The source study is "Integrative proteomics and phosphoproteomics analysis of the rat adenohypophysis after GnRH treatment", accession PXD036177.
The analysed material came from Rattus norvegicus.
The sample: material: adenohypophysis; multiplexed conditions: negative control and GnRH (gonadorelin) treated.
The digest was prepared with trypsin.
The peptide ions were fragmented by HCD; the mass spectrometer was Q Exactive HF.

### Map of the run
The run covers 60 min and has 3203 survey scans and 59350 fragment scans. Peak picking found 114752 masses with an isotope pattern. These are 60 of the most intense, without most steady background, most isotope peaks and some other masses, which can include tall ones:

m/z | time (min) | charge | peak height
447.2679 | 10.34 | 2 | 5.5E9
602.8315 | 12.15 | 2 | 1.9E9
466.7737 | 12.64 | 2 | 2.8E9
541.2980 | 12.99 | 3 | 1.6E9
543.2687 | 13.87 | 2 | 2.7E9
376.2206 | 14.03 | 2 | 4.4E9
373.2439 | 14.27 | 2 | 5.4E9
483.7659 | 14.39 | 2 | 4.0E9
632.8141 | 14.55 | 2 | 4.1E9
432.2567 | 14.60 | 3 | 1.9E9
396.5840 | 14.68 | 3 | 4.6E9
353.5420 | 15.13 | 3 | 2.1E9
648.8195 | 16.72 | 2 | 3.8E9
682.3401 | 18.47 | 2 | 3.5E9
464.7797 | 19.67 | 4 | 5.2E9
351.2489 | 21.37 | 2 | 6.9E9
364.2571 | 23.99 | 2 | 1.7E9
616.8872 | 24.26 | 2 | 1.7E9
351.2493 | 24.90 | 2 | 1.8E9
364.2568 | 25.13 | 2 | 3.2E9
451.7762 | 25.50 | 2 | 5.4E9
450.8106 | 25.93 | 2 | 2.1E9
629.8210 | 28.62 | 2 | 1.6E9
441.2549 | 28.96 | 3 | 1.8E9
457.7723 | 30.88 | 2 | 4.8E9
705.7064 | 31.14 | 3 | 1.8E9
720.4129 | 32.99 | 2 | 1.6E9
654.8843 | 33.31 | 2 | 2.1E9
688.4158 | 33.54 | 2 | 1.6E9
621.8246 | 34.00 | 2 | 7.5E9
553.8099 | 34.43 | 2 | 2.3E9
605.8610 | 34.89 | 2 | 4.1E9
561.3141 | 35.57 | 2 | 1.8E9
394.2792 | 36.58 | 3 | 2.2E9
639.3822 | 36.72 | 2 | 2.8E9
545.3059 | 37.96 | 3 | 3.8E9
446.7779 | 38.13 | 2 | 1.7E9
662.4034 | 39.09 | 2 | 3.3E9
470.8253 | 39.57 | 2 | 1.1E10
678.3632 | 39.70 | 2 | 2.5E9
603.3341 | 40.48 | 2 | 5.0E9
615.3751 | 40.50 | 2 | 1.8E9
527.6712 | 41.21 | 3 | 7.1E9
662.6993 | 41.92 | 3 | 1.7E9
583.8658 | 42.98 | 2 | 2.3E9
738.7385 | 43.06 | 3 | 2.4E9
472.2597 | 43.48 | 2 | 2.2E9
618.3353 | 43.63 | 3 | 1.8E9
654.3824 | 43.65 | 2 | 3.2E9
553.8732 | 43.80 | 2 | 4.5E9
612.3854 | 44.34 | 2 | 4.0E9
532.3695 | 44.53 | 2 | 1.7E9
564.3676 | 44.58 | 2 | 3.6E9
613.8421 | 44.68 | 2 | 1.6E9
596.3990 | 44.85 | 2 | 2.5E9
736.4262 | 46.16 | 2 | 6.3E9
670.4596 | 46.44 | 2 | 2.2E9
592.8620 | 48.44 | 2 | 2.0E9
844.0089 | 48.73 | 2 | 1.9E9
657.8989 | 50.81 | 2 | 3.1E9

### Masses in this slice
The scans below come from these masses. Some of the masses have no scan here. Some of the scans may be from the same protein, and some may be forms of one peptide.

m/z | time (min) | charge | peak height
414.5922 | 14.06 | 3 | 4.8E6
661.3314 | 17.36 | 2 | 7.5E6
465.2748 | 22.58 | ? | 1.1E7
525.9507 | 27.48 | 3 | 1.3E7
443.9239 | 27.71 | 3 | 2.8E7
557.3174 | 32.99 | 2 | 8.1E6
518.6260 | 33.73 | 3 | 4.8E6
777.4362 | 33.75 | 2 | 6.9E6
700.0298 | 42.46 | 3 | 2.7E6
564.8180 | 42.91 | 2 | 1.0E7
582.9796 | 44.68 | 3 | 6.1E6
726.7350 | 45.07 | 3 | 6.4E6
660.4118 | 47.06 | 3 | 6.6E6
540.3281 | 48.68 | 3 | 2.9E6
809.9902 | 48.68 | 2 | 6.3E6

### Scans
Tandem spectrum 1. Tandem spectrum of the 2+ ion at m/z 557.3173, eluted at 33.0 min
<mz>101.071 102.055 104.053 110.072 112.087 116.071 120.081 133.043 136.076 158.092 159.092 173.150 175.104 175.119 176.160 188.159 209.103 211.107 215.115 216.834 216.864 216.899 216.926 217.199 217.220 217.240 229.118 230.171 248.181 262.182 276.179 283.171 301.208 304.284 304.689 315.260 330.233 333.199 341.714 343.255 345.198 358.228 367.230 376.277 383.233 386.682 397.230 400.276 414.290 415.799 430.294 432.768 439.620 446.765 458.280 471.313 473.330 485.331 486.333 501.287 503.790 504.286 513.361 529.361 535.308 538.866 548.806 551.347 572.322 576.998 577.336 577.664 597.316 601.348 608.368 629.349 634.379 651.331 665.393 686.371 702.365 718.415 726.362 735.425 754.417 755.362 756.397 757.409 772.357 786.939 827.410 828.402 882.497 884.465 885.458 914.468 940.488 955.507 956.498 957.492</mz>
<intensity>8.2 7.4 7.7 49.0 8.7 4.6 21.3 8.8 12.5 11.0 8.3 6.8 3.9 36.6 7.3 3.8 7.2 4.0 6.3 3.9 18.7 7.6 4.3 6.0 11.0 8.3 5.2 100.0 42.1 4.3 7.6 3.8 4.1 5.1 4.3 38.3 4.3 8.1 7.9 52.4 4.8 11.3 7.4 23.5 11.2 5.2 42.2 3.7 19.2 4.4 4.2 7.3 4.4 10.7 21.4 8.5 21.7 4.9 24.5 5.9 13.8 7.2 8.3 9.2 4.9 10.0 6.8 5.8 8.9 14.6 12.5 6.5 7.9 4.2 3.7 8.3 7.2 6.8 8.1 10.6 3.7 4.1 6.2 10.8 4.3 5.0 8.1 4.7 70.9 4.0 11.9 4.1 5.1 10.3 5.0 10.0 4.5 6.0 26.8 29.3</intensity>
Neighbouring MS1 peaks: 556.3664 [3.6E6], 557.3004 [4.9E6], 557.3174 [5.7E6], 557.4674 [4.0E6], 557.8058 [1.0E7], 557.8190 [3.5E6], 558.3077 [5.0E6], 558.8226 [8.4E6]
What it could be: {"[+229.1629]-QLYTFGR": "90%"}
Protein: Tuftelin-interacting protein 11 (Tfip11, Q5U2Y6)
Assigned peaks:
101.071  immonium Q
112.087  immonium R-NH3
120.081  immonium F
136.076  immonium Y
158.092  y1-NH3
175.119  y1
215.115  y2-NH3
230.171  intact tag
330.233  a1
358.228  b1
471.313  b2
548.806  parent-NH3++
634.379  b3
735.425  b4
756.397  y6
882.497  b5

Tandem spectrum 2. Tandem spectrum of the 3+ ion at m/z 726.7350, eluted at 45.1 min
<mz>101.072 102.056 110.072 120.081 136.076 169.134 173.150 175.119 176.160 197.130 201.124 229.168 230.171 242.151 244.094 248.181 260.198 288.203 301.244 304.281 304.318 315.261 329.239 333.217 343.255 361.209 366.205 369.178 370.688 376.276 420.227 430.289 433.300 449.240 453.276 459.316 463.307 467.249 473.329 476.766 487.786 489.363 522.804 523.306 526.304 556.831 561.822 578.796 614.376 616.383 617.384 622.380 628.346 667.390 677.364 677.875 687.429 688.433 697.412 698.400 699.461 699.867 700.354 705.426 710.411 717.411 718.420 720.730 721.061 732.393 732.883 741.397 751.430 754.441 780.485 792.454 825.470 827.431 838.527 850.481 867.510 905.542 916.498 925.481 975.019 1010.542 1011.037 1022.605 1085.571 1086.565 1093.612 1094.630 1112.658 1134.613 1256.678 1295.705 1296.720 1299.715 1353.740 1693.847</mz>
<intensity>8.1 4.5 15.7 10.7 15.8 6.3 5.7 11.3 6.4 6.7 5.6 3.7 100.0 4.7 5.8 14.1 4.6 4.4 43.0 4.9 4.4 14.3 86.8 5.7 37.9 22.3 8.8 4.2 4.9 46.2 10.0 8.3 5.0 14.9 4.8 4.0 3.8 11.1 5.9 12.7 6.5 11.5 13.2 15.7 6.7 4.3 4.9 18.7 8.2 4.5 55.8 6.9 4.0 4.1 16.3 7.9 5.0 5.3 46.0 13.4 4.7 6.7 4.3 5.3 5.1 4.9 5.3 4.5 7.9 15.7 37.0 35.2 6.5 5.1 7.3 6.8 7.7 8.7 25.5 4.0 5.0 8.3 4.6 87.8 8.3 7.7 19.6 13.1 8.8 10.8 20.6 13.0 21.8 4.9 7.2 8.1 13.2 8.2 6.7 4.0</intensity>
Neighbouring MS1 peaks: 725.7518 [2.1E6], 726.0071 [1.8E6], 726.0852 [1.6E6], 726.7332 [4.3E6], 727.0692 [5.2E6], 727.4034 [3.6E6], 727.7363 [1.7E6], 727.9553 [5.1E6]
What it could be: {"[+229.1629]-VPVGDQPPDIEYQIK[+229.1629] with a sodium ion in place of a proton (+21.982 Da); the site is not settled": "90%"}
Protein: Dynamin-2 (Dnm2, P39052)
Assigned peaks:
101.072  immonium Q
102.056  immonium E
136.076  immonium Y
230.171  intact tag
301.244  a1
329.239  b1
369.178  internal PVGD
376.276  y1
489.363  y2
677.364  y9++
697.412  b5
720.730  parent-H2O+++
721.061  parent-NH3+++
732.393  y10-H2O++
732.883  y10-NH3++
741.397  y10++
780.485  y4
825.470  b6
827.431  y12++
925.481  y14++
1022.605  y6
1256.678  y8
1353.740  y9

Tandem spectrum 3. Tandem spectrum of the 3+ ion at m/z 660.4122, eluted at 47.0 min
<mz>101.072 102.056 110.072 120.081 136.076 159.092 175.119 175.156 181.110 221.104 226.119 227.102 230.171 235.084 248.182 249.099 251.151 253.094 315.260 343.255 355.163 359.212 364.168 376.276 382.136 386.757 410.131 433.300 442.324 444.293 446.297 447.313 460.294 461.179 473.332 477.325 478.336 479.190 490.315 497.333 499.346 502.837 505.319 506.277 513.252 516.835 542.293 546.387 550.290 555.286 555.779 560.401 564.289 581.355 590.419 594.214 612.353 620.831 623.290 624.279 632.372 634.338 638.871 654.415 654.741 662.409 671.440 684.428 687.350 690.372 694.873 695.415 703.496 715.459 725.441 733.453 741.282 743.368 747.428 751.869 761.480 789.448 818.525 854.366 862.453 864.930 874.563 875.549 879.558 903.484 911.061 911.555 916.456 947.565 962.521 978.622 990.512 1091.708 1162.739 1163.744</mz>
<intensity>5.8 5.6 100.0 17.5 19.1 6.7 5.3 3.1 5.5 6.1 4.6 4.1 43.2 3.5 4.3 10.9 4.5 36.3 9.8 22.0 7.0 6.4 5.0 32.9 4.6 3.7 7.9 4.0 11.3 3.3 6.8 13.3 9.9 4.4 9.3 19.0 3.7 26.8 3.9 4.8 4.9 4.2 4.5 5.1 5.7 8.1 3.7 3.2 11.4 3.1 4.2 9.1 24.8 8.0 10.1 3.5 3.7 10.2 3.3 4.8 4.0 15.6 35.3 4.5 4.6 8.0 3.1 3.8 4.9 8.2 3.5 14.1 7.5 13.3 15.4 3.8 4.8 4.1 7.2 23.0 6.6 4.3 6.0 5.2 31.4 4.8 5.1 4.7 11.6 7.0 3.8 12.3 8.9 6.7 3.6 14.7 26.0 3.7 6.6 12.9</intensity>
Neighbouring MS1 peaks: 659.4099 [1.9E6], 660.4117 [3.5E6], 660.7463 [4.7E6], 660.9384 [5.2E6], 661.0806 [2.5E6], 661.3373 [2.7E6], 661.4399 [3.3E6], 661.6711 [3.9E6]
What it could be: {"[+229.1629]-K[+229.1629]GQFIEDLITK[+229.1629]": "99%"}
Protein: Thyroid hormone receptor interactor 4 (Trip4, A0ABK0LWZ7)
Assigned peaks:
101.072  immonium Q
102.056  immonium E
120.081  immonium F
230.171  intact tag
376.276  y1
386.757  b3++
460.294  b4++
477.325  y2
516.835  b5++
581.355  b6++
590.419  y3
638.871  b7++
654.415  parent-H2O+++
654.741  parent-NH3+++
695.415  b8++
703.496  y4
818.525  y5
947.565  y6
Further peaks fit a co-eluting peptide: [+229.1629]-IVGYVLAK[+229.1629], charge 2, m/z 660.94; its peaks: b2 442.324, y2 447.313, b3 499.346, y3 560.401, b4 662.409, b5 761.480, b6 874.563, y6 879.558, y7 978.622

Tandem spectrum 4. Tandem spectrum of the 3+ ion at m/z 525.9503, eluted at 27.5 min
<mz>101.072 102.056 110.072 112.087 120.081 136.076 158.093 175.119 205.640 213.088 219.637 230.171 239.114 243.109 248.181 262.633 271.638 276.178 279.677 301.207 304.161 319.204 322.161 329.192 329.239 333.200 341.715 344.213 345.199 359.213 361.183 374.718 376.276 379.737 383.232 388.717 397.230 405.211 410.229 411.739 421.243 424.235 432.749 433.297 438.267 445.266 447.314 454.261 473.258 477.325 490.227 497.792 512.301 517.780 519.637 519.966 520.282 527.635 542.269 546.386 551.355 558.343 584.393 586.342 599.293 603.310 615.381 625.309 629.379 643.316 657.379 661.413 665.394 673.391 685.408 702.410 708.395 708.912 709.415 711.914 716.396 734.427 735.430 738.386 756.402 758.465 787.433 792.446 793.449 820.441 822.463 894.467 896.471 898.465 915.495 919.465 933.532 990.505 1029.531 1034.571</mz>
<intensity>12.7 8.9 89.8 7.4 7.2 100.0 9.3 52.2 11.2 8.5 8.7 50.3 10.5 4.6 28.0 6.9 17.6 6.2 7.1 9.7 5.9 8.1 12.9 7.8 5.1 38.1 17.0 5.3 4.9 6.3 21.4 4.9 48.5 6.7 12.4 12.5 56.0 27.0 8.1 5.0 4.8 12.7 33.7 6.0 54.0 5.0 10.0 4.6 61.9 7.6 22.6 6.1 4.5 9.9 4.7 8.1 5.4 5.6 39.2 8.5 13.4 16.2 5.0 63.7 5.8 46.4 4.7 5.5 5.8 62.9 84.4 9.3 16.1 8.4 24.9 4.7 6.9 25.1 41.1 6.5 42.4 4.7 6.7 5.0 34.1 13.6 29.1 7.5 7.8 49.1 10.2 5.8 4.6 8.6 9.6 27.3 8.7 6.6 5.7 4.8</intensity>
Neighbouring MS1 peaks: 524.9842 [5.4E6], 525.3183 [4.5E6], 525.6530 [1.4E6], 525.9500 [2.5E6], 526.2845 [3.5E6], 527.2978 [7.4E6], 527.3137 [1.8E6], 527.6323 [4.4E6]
What it could be: {"[+229.1629]-ENIAYLTHTER": "99%"}
Protein: Tuftelin-interacting protein 11 (Tfip11, Q5U2Y6)
Assigned peaks:
102.056  immonium E
110.072  immonium H
112.087  immonium R-NH3
136.076  immonium Y
158.093  y1-NH3
175.119  y1
230.171  intact tag
239.114  internal TH
262.633  y4-H2O++
271.638  y4++
304.161  y2
322.161  y5++
359.213  b1
405.211  y3
445.266  a2
473.258  b2
542.269  y4
558.343  a3
586.342  b3
625.309  y5-H2O
629.379  a4
643.316  y5
657.379  b4
738.386  y6-H2O
756.402  y6
792.446  a5
820.441  b5
919.465  y7
933.532  b6
990.505  y8
1034.571  b7

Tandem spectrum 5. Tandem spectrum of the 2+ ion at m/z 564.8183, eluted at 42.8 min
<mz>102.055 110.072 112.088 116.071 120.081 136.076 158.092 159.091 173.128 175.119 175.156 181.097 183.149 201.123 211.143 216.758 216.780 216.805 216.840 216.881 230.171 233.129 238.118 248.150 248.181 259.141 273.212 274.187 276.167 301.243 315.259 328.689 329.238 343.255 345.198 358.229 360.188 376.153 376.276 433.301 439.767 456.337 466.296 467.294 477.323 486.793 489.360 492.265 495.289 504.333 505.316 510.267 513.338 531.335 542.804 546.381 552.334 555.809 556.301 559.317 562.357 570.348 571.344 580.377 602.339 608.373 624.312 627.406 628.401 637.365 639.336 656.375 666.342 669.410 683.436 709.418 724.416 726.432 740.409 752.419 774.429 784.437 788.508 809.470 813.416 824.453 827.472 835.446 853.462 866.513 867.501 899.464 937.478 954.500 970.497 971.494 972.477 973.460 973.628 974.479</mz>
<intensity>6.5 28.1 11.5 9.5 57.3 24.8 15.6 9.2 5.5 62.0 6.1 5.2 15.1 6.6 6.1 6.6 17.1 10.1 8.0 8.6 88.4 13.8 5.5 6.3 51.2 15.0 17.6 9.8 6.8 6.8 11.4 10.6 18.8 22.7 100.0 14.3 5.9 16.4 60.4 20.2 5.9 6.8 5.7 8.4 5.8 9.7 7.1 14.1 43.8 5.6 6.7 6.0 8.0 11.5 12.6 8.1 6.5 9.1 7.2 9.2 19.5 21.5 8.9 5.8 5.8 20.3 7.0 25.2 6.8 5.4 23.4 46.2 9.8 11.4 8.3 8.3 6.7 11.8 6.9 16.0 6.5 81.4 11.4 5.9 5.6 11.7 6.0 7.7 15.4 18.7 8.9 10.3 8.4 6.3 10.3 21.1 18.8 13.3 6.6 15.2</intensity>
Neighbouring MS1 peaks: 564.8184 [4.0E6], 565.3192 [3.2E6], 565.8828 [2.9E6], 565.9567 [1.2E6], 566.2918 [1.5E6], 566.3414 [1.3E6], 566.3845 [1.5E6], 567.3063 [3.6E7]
What it could be: {"[+229.1629]-N[+0.9840]FFLTTR": "99%"}
Protein: Calpain-2 catalytic subunit (Capn2, Q07009)
Assigned peaks:
112.088  immonium R-NH3
120.081  immonium F
158.092  y1-NH3
175.119  y1
230.171  intact tag
259.141  y2-NH3
276.167  y2
345.198  b1
360.188  y3-NH3
492.265  b2
555.809  parent-H2O++
556.301  parent-NH3++
637.365  y5
639.336  b3
752.419  b4
784.437  y6
835.446  b5-H2O
853.462  b5
937.478  b6-NH3

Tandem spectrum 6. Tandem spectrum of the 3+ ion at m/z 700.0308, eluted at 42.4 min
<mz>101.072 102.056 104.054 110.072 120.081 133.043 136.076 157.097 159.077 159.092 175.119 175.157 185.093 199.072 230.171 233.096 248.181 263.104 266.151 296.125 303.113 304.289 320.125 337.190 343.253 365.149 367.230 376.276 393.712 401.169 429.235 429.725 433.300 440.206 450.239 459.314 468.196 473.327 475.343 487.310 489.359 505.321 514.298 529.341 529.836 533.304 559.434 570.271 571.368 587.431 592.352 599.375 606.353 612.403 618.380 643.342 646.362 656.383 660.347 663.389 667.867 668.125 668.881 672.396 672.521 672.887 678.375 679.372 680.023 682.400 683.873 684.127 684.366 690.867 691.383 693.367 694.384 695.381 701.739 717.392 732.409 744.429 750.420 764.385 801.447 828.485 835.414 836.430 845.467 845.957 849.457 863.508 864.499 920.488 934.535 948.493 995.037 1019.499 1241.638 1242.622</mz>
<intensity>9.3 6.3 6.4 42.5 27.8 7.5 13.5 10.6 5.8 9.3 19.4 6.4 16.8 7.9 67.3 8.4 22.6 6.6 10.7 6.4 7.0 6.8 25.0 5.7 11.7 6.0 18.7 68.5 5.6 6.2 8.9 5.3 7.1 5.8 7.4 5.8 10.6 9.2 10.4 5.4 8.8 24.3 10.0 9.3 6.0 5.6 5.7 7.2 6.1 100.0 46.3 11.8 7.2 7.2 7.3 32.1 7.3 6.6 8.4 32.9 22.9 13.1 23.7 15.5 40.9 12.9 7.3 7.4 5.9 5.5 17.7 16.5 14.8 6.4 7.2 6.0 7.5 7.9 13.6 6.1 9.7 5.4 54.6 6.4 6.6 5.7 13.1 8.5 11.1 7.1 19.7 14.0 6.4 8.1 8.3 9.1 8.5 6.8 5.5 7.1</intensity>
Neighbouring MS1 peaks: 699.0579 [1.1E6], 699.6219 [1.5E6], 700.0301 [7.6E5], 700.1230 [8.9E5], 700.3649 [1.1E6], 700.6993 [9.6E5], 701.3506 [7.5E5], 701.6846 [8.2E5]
What it could be: {"[+42.0106]-SSPSPPAPVAC[+57.0215]AAISASEK[+229.1629]": "90%"}
Protein: Serine/threonine-protein phosphatase 2A 56 kDa regulatory subunit (Ppp2r5a, D3ZDI7)
Assigned peaks:
102.056  a1
133.043  immonium C(cam)
199.072  b2-H2O
230.171  intact tag
266.151  internal PPA
296.125  b3-H2O
303.113  internal AC[+57.0215]A
376.276  y1
401.169  b4
450.239  internal PSPPA
487.310  y2-H2O
505.321  y2
570.271  internal PVAC[+57.0215]AA
592.352  y3
646.362  y4-NH3
663.389  y4
732.409  y5-H2O
750.420  y5
849.457  y15++
863.508  y6
934.535  y7

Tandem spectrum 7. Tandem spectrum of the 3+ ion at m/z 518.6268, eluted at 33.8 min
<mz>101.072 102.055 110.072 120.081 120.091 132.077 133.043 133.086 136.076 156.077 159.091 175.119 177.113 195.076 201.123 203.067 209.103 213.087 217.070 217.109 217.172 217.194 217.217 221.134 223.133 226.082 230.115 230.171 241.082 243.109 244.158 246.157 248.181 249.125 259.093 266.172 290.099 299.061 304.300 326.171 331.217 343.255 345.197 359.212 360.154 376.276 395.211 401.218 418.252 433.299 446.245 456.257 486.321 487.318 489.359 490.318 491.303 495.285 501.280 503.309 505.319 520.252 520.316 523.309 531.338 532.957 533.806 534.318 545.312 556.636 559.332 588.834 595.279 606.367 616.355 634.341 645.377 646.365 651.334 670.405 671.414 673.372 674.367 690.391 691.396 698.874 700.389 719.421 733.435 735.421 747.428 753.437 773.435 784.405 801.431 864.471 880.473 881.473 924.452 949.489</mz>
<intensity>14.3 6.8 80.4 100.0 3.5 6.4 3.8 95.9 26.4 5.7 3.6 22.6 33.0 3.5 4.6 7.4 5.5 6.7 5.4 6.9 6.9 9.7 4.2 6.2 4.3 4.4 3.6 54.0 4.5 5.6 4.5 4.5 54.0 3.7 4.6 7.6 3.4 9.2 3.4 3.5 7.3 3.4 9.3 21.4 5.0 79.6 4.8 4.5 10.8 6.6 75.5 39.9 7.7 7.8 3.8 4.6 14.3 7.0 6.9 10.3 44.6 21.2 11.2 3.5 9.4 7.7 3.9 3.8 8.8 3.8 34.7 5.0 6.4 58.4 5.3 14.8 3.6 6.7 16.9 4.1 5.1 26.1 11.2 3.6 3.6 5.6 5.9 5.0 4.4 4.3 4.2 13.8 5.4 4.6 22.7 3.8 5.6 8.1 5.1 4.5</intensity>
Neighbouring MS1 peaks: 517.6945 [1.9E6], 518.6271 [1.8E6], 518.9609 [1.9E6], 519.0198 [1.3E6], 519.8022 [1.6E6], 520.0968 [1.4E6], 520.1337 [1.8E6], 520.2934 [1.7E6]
What it could be: {"[+229.1629]-DTINQFTEK[+229.1629]": "99%"}
Protein: A-kinase anchoring protein 9 (Akap9, A0A0G2K548)
Assigned peaks:
101.072  immonium Q
102.055  immonium E
120.081  immonium F
230.171  intact tag
244.158  y2-H2O++
345.197  b1
376.276  y1
418.252  a2
446.245  b2
505.319  y2
531.338  a3
559.332  b3
606.367  y3
645.377  a4
673.372  b4
735.421  y4-H2O
753.437  y4
773.435  a5
784.405  b5-NH3
801.431  b5
864.471  y5-NH3

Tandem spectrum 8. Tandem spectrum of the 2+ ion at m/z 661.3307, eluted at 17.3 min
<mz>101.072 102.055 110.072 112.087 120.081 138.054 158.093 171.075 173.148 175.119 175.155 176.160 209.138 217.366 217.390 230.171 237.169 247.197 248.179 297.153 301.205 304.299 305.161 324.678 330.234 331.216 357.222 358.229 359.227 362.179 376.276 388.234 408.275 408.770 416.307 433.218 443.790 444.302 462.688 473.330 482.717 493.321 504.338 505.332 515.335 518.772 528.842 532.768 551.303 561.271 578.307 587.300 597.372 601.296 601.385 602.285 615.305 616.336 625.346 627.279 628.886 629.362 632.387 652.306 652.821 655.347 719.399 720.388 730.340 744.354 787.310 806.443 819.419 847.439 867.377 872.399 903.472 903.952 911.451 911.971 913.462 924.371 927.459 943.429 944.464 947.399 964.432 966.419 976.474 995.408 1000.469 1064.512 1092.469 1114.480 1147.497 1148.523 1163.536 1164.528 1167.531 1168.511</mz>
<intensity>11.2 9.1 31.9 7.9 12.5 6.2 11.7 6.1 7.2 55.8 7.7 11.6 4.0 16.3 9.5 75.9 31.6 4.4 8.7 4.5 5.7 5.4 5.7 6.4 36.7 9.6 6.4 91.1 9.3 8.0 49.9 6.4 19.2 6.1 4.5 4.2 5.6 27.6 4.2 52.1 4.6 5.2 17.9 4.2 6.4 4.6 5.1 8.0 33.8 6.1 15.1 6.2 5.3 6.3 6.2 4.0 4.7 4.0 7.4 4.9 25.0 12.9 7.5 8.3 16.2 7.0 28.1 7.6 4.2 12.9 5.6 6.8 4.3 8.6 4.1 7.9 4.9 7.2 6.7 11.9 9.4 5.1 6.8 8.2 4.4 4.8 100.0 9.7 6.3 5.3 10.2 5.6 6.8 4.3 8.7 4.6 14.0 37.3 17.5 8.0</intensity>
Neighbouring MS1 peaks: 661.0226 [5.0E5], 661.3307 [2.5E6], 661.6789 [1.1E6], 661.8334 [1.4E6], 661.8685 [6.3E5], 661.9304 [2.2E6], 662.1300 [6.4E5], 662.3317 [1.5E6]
What it could be: {"[+229.1629]-QPC[+57.0215]EQAGFR": "99%"}
Protein: Ectonucleoside triphosphate diphosphohydrolase 3, isoform CRA_a (Entpd3, A6I414)
Assigned peaks:
101.072  immonium Q
102.055  immonium E
112.087  immonium R-NH3
120.081  immonium F
158.093  y1-NH3
175.119  y1
230.171  intact tag
305.161  y2-NH3
330.234  a1
358.229  b1
362.179  y3-NH3
433.218  y4-NH3
482.717  y8++
561.271  y5-NH3
578.307  y5
615.305  b3
652.821  parent-NH3++
744.354  b4
867.377  y7
872.399  b5
947.399  y8-NH3
964.432  y8
1000.469  b7

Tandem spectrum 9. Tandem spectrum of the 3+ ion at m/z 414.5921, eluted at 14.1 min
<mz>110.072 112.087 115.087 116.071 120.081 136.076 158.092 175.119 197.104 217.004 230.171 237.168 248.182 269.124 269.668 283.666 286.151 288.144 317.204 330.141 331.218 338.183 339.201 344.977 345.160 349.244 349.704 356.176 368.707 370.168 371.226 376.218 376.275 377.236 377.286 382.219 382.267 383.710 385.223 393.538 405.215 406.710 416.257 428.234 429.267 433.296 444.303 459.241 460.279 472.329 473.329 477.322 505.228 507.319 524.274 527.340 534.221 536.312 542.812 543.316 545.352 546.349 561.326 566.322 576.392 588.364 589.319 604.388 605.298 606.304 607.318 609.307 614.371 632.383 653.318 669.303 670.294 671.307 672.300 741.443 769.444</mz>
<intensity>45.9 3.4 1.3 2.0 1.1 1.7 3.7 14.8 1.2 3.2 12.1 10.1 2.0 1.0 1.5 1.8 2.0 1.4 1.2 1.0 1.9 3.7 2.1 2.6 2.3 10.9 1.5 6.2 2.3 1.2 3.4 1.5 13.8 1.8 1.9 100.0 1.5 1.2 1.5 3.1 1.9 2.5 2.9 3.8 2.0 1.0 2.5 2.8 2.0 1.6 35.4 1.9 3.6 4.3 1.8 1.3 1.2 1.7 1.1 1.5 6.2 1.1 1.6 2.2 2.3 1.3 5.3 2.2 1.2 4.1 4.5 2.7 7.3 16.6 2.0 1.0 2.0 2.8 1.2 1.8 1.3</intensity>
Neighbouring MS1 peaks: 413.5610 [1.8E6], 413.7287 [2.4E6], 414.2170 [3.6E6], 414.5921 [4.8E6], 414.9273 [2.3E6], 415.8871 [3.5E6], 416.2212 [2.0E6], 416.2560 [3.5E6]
What it could be: {"[+229.1629]-TITSHPK[+229.1629]": "98%"}
Protein: A-kinase anchoring protein 9 (Akap9, A0A0G2K548)
Assigned peaks:
110.072  immonium H
230.171  intact tag
237.168  y2++
331.218  b1
376.218  b5-H2O++
376.275  y1
385.223  b5++
444.303  b2
473.329  y2
527.340  b3-H2O
545.352  b3
604.388  a4
614.371  b4-H2O
632.383  b4
741.443  a5
769.444  b5

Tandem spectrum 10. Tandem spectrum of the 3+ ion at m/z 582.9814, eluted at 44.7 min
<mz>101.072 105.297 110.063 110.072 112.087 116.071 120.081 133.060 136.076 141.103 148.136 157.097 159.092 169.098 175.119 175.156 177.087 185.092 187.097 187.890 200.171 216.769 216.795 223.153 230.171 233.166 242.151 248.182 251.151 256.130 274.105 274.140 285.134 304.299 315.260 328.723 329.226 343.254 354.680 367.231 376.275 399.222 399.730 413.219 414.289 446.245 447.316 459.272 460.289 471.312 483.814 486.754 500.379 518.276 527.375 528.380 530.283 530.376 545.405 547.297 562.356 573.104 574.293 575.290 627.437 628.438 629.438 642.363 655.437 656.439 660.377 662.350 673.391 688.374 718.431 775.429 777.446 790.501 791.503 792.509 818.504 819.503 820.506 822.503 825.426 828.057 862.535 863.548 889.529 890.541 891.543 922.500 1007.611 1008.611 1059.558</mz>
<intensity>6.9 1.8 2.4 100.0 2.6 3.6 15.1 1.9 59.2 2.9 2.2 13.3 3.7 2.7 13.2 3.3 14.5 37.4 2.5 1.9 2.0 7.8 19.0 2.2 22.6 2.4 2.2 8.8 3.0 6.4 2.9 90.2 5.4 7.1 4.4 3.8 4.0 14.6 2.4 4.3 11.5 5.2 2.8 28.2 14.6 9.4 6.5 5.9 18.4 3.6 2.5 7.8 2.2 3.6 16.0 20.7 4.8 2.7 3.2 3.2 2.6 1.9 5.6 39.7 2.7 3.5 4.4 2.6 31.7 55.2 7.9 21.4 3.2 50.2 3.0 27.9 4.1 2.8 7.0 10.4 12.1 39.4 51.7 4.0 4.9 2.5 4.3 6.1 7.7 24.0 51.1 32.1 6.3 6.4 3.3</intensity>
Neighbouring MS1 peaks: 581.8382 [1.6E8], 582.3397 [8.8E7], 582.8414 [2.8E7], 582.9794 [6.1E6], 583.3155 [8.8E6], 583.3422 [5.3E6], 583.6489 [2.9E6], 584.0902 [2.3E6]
What it could be: {"[+229.1629]-TDEIHFLSDTLAR": "99%"}
Protein: A-kinase anchoring protein 9 (Akap9, A0A0G2K548)
Assigned peaks:
110.072  immonium H
112.087  immonium R-NH3
120.081  immonium F
175.119  y1
230.171  intact tag
413.219  b5++
446.245  b2
460.289  y4
486.754  b6++
530.283  y9++
547.297  a3
575.290  b3
660.377  a4
662.350  y6
688.374  b4
775.429  y7
825.426  b5
922.500  y8
1059.558  y9

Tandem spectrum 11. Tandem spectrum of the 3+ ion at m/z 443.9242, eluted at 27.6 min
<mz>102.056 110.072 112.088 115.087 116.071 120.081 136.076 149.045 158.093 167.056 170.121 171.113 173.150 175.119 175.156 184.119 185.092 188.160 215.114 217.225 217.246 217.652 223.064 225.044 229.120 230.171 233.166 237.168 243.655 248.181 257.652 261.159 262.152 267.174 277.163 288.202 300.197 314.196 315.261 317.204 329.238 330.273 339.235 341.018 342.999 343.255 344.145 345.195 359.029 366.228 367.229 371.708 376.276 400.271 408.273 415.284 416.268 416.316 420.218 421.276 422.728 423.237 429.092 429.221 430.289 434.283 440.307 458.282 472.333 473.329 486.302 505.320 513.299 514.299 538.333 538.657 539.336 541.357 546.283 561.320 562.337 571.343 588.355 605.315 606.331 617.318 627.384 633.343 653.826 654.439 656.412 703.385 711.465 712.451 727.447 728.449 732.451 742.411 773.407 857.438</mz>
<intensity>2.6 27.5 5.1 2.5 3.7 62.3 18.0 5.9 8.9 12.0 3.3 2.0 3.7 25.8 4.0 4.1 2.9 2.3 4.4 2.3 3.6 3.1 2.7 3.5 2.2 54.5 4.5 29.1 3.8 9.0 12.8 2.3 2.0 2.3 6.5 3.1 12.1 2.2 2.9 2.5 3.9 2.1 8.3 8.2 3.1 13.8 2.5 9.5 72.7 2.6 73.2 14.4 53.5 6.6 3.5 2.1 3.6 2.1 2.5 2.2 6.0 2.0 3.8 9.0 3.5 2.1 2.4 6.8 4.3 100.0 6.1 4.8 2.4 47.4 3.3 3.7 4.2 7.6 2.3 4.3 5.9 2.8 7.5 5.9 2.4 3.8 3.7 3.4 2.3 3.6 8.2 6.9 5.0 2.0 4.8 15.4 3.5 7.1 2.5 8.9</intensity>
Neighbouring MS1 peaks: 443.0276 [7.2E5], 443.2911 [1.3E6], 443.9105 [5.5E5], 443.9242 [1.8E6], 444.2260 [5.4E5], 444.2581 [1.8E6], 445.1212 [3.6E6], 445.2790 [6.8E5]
What it could be: {"[+229.1629]-HFLDDPK[+229.1629]": "99%"}
Protein: Allograft inflammatory factor 1 (Aif1, P55009)
Assigned peaks:
110.072  immonium H
120.081  immonium F
184.119  b1++
229.120  internal LD
230.171  intact tag
233.166  internal FL-CO
237.168  y2++
257.652  b2++
261.159  internal FL
314.196  b3++
339.235  a1
344.145  internal LDD
367.229  b1
371.708  b4++
376.276  y1
420.218  b5-H2O++
429.221  b5++
473.329  y2
486.302  a2
514.299  b2
588.355  y3
627.384  b3
703.385  y4
742.411  b4
857.438  b5

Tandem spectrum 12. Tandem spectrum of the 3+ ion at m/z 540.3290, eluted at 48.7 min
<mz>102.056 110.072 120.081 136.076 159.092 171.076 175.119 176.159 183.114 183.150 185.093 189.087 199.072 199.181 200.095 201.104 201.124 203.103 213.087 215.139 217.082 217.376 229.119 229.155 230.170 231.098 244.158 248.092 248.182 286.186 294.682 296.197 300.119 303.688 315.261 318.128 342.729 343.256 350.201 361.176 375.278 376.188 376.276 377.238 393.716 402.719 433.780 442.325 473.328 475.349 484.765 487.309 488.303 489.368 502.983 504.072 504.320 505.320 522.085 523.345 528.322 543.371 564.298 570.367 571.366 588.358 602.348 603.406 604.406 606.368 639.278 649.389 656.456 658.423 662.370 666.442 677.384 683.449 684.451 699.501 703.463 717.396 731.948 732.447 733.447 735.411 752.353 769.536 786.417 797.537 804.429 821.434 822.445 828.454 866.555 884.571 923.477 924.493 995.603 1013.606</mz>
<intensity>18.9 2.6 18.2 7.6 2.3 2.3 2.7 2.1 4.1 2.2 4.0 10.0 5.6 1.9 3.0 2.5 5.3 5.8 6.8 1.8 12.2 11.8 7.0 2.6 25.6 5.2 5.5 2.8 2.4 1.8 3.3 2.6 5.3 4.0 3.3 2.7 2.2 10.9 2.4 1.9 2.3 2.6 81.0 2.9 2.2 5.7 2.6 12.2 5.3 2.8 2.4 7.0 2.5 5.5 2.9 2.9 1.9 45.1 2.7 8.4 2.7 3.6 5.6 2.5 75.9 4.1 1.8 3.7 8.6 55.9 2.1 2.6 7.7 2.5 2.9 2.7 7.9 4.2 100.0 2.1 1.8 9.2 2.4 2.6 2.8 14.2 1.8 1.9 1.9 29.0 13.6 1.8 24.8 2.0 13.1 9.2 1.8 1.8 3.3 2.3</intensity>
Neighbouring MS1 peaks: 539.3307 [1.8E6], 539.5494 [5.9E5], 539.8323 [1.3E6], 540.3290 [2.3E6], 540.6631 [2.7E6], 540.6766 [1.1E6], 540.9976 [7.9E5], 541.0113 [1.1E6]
What it could be: {"[+229.1629]-IVELLSETEK[+229.1629]": "99%"}
Protein: A-kinase anchoring protein 9 (Akap9, A0A0G2K548)
Assigned peaks:
102.056  immonium E
183.114  internal LS-H2O
189.087  internal SE-CO
199.072  internal SE-H2O
201.124  internal LS
203.103  internal ET-CO
213.087  internal ET-H2O
217.082  internal SE
229.119  internal VE
230.170  intact tag
231.098  internal ET
244.158  y2-H2O++
294.682  y3-H2O++
300.119  internal SET-H2O
303.688  y3++
315.261  a1
318.128  internal SET
343.256  b1
376.276  y1
402.719  y5-H2O++
442.325  b2
487.309  y2-H2O
505.320  y2
543.371  a3
571.366  b3
588.358  y3-H2O
606.368  y3
656.456  a4
666.442  b4-H2O
684.451  b4
717.396  y4-H2O
735.411  y4
769.536  a5
797.537  b5
804.429  y5-H2O
822.445  y5
866.555  b6-H2O
884.571  b6
995.603  b7-H2O
1013.606  b7

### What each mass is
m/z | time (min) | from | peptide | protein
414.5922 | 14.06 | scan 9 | [+229.1629]-TITSHPK[+229.1629] | Akap9
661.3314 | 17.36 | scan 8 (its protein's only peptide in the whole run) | [+229.1629]-QPC[+57.0215]EQAGFR | Entpd3 (rests on one peptide)
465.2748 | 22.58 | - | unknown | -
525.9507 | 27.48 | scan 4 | [+229.1629]-ENIAYLTHTER | Tfip11
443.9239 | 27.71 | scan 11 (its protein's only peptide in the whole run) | [+229.1629]-HFLDDPK[+229.1629] | Aif1 (rests on one peptide)
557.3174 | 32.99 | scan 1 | [+229.1629]-QLYTFGR | Tfip11
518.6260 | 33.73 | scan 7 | [+229.1629]-DTINQFTEK[+229.1629] | Akap9
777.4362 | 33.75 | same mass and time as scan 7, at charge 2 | [+229.1629]-DTINQFTEK[+229.1629] | Akap9
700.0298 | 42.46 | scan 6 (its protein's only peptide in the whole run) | [+42.0106]-SSPSPPAPVAC[+57.0215]AAISASEK[+229.1629] | Ppp2r5a (rests on one peptide)
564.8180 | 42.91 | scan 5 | [+229.1629]-N[+0.9840]FFLTTR | Capn2
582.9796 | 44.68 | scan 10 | [+229.1629]-TDEIHFLSDTLAR | Akap9
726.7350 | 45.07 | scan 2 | [+229.1629]-VPVGDQPPDIEYQIK[+229.1629] with a sodium ion in place of a proton (+21.982 Da); the site is not settled | Dnm2
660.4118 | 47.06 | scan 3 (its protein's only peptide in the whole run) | [+229.1629]-K[+229.1629]GQFIEDLITK[+229.1629] | Trip4 (rests on one peptide)
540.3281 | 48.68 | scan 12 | [+229.1629]-IVELLSETEK[+229.1629] | Akap9
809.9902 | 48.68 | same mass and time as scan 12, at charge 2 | [+229.1629]-IVELLSETEK[+229.1629] | Akap9

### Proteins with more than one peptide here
- Scans 1 and 4: 2 peptides of Tuftelin-interacting protein 11 (Tfip11, Q5U2Y6). These scans cover residues 729-739 and 800-806 of its 837 residues.
- Scans 7, 9, 10 and 12: 4 peptides of A-kinase anchoring protein 9 (Akap9, A0A0G2K548). These scans cover residues 2770-2778, 3143-3155, 3302-3311 and 3695-3701 of its 3847 residues.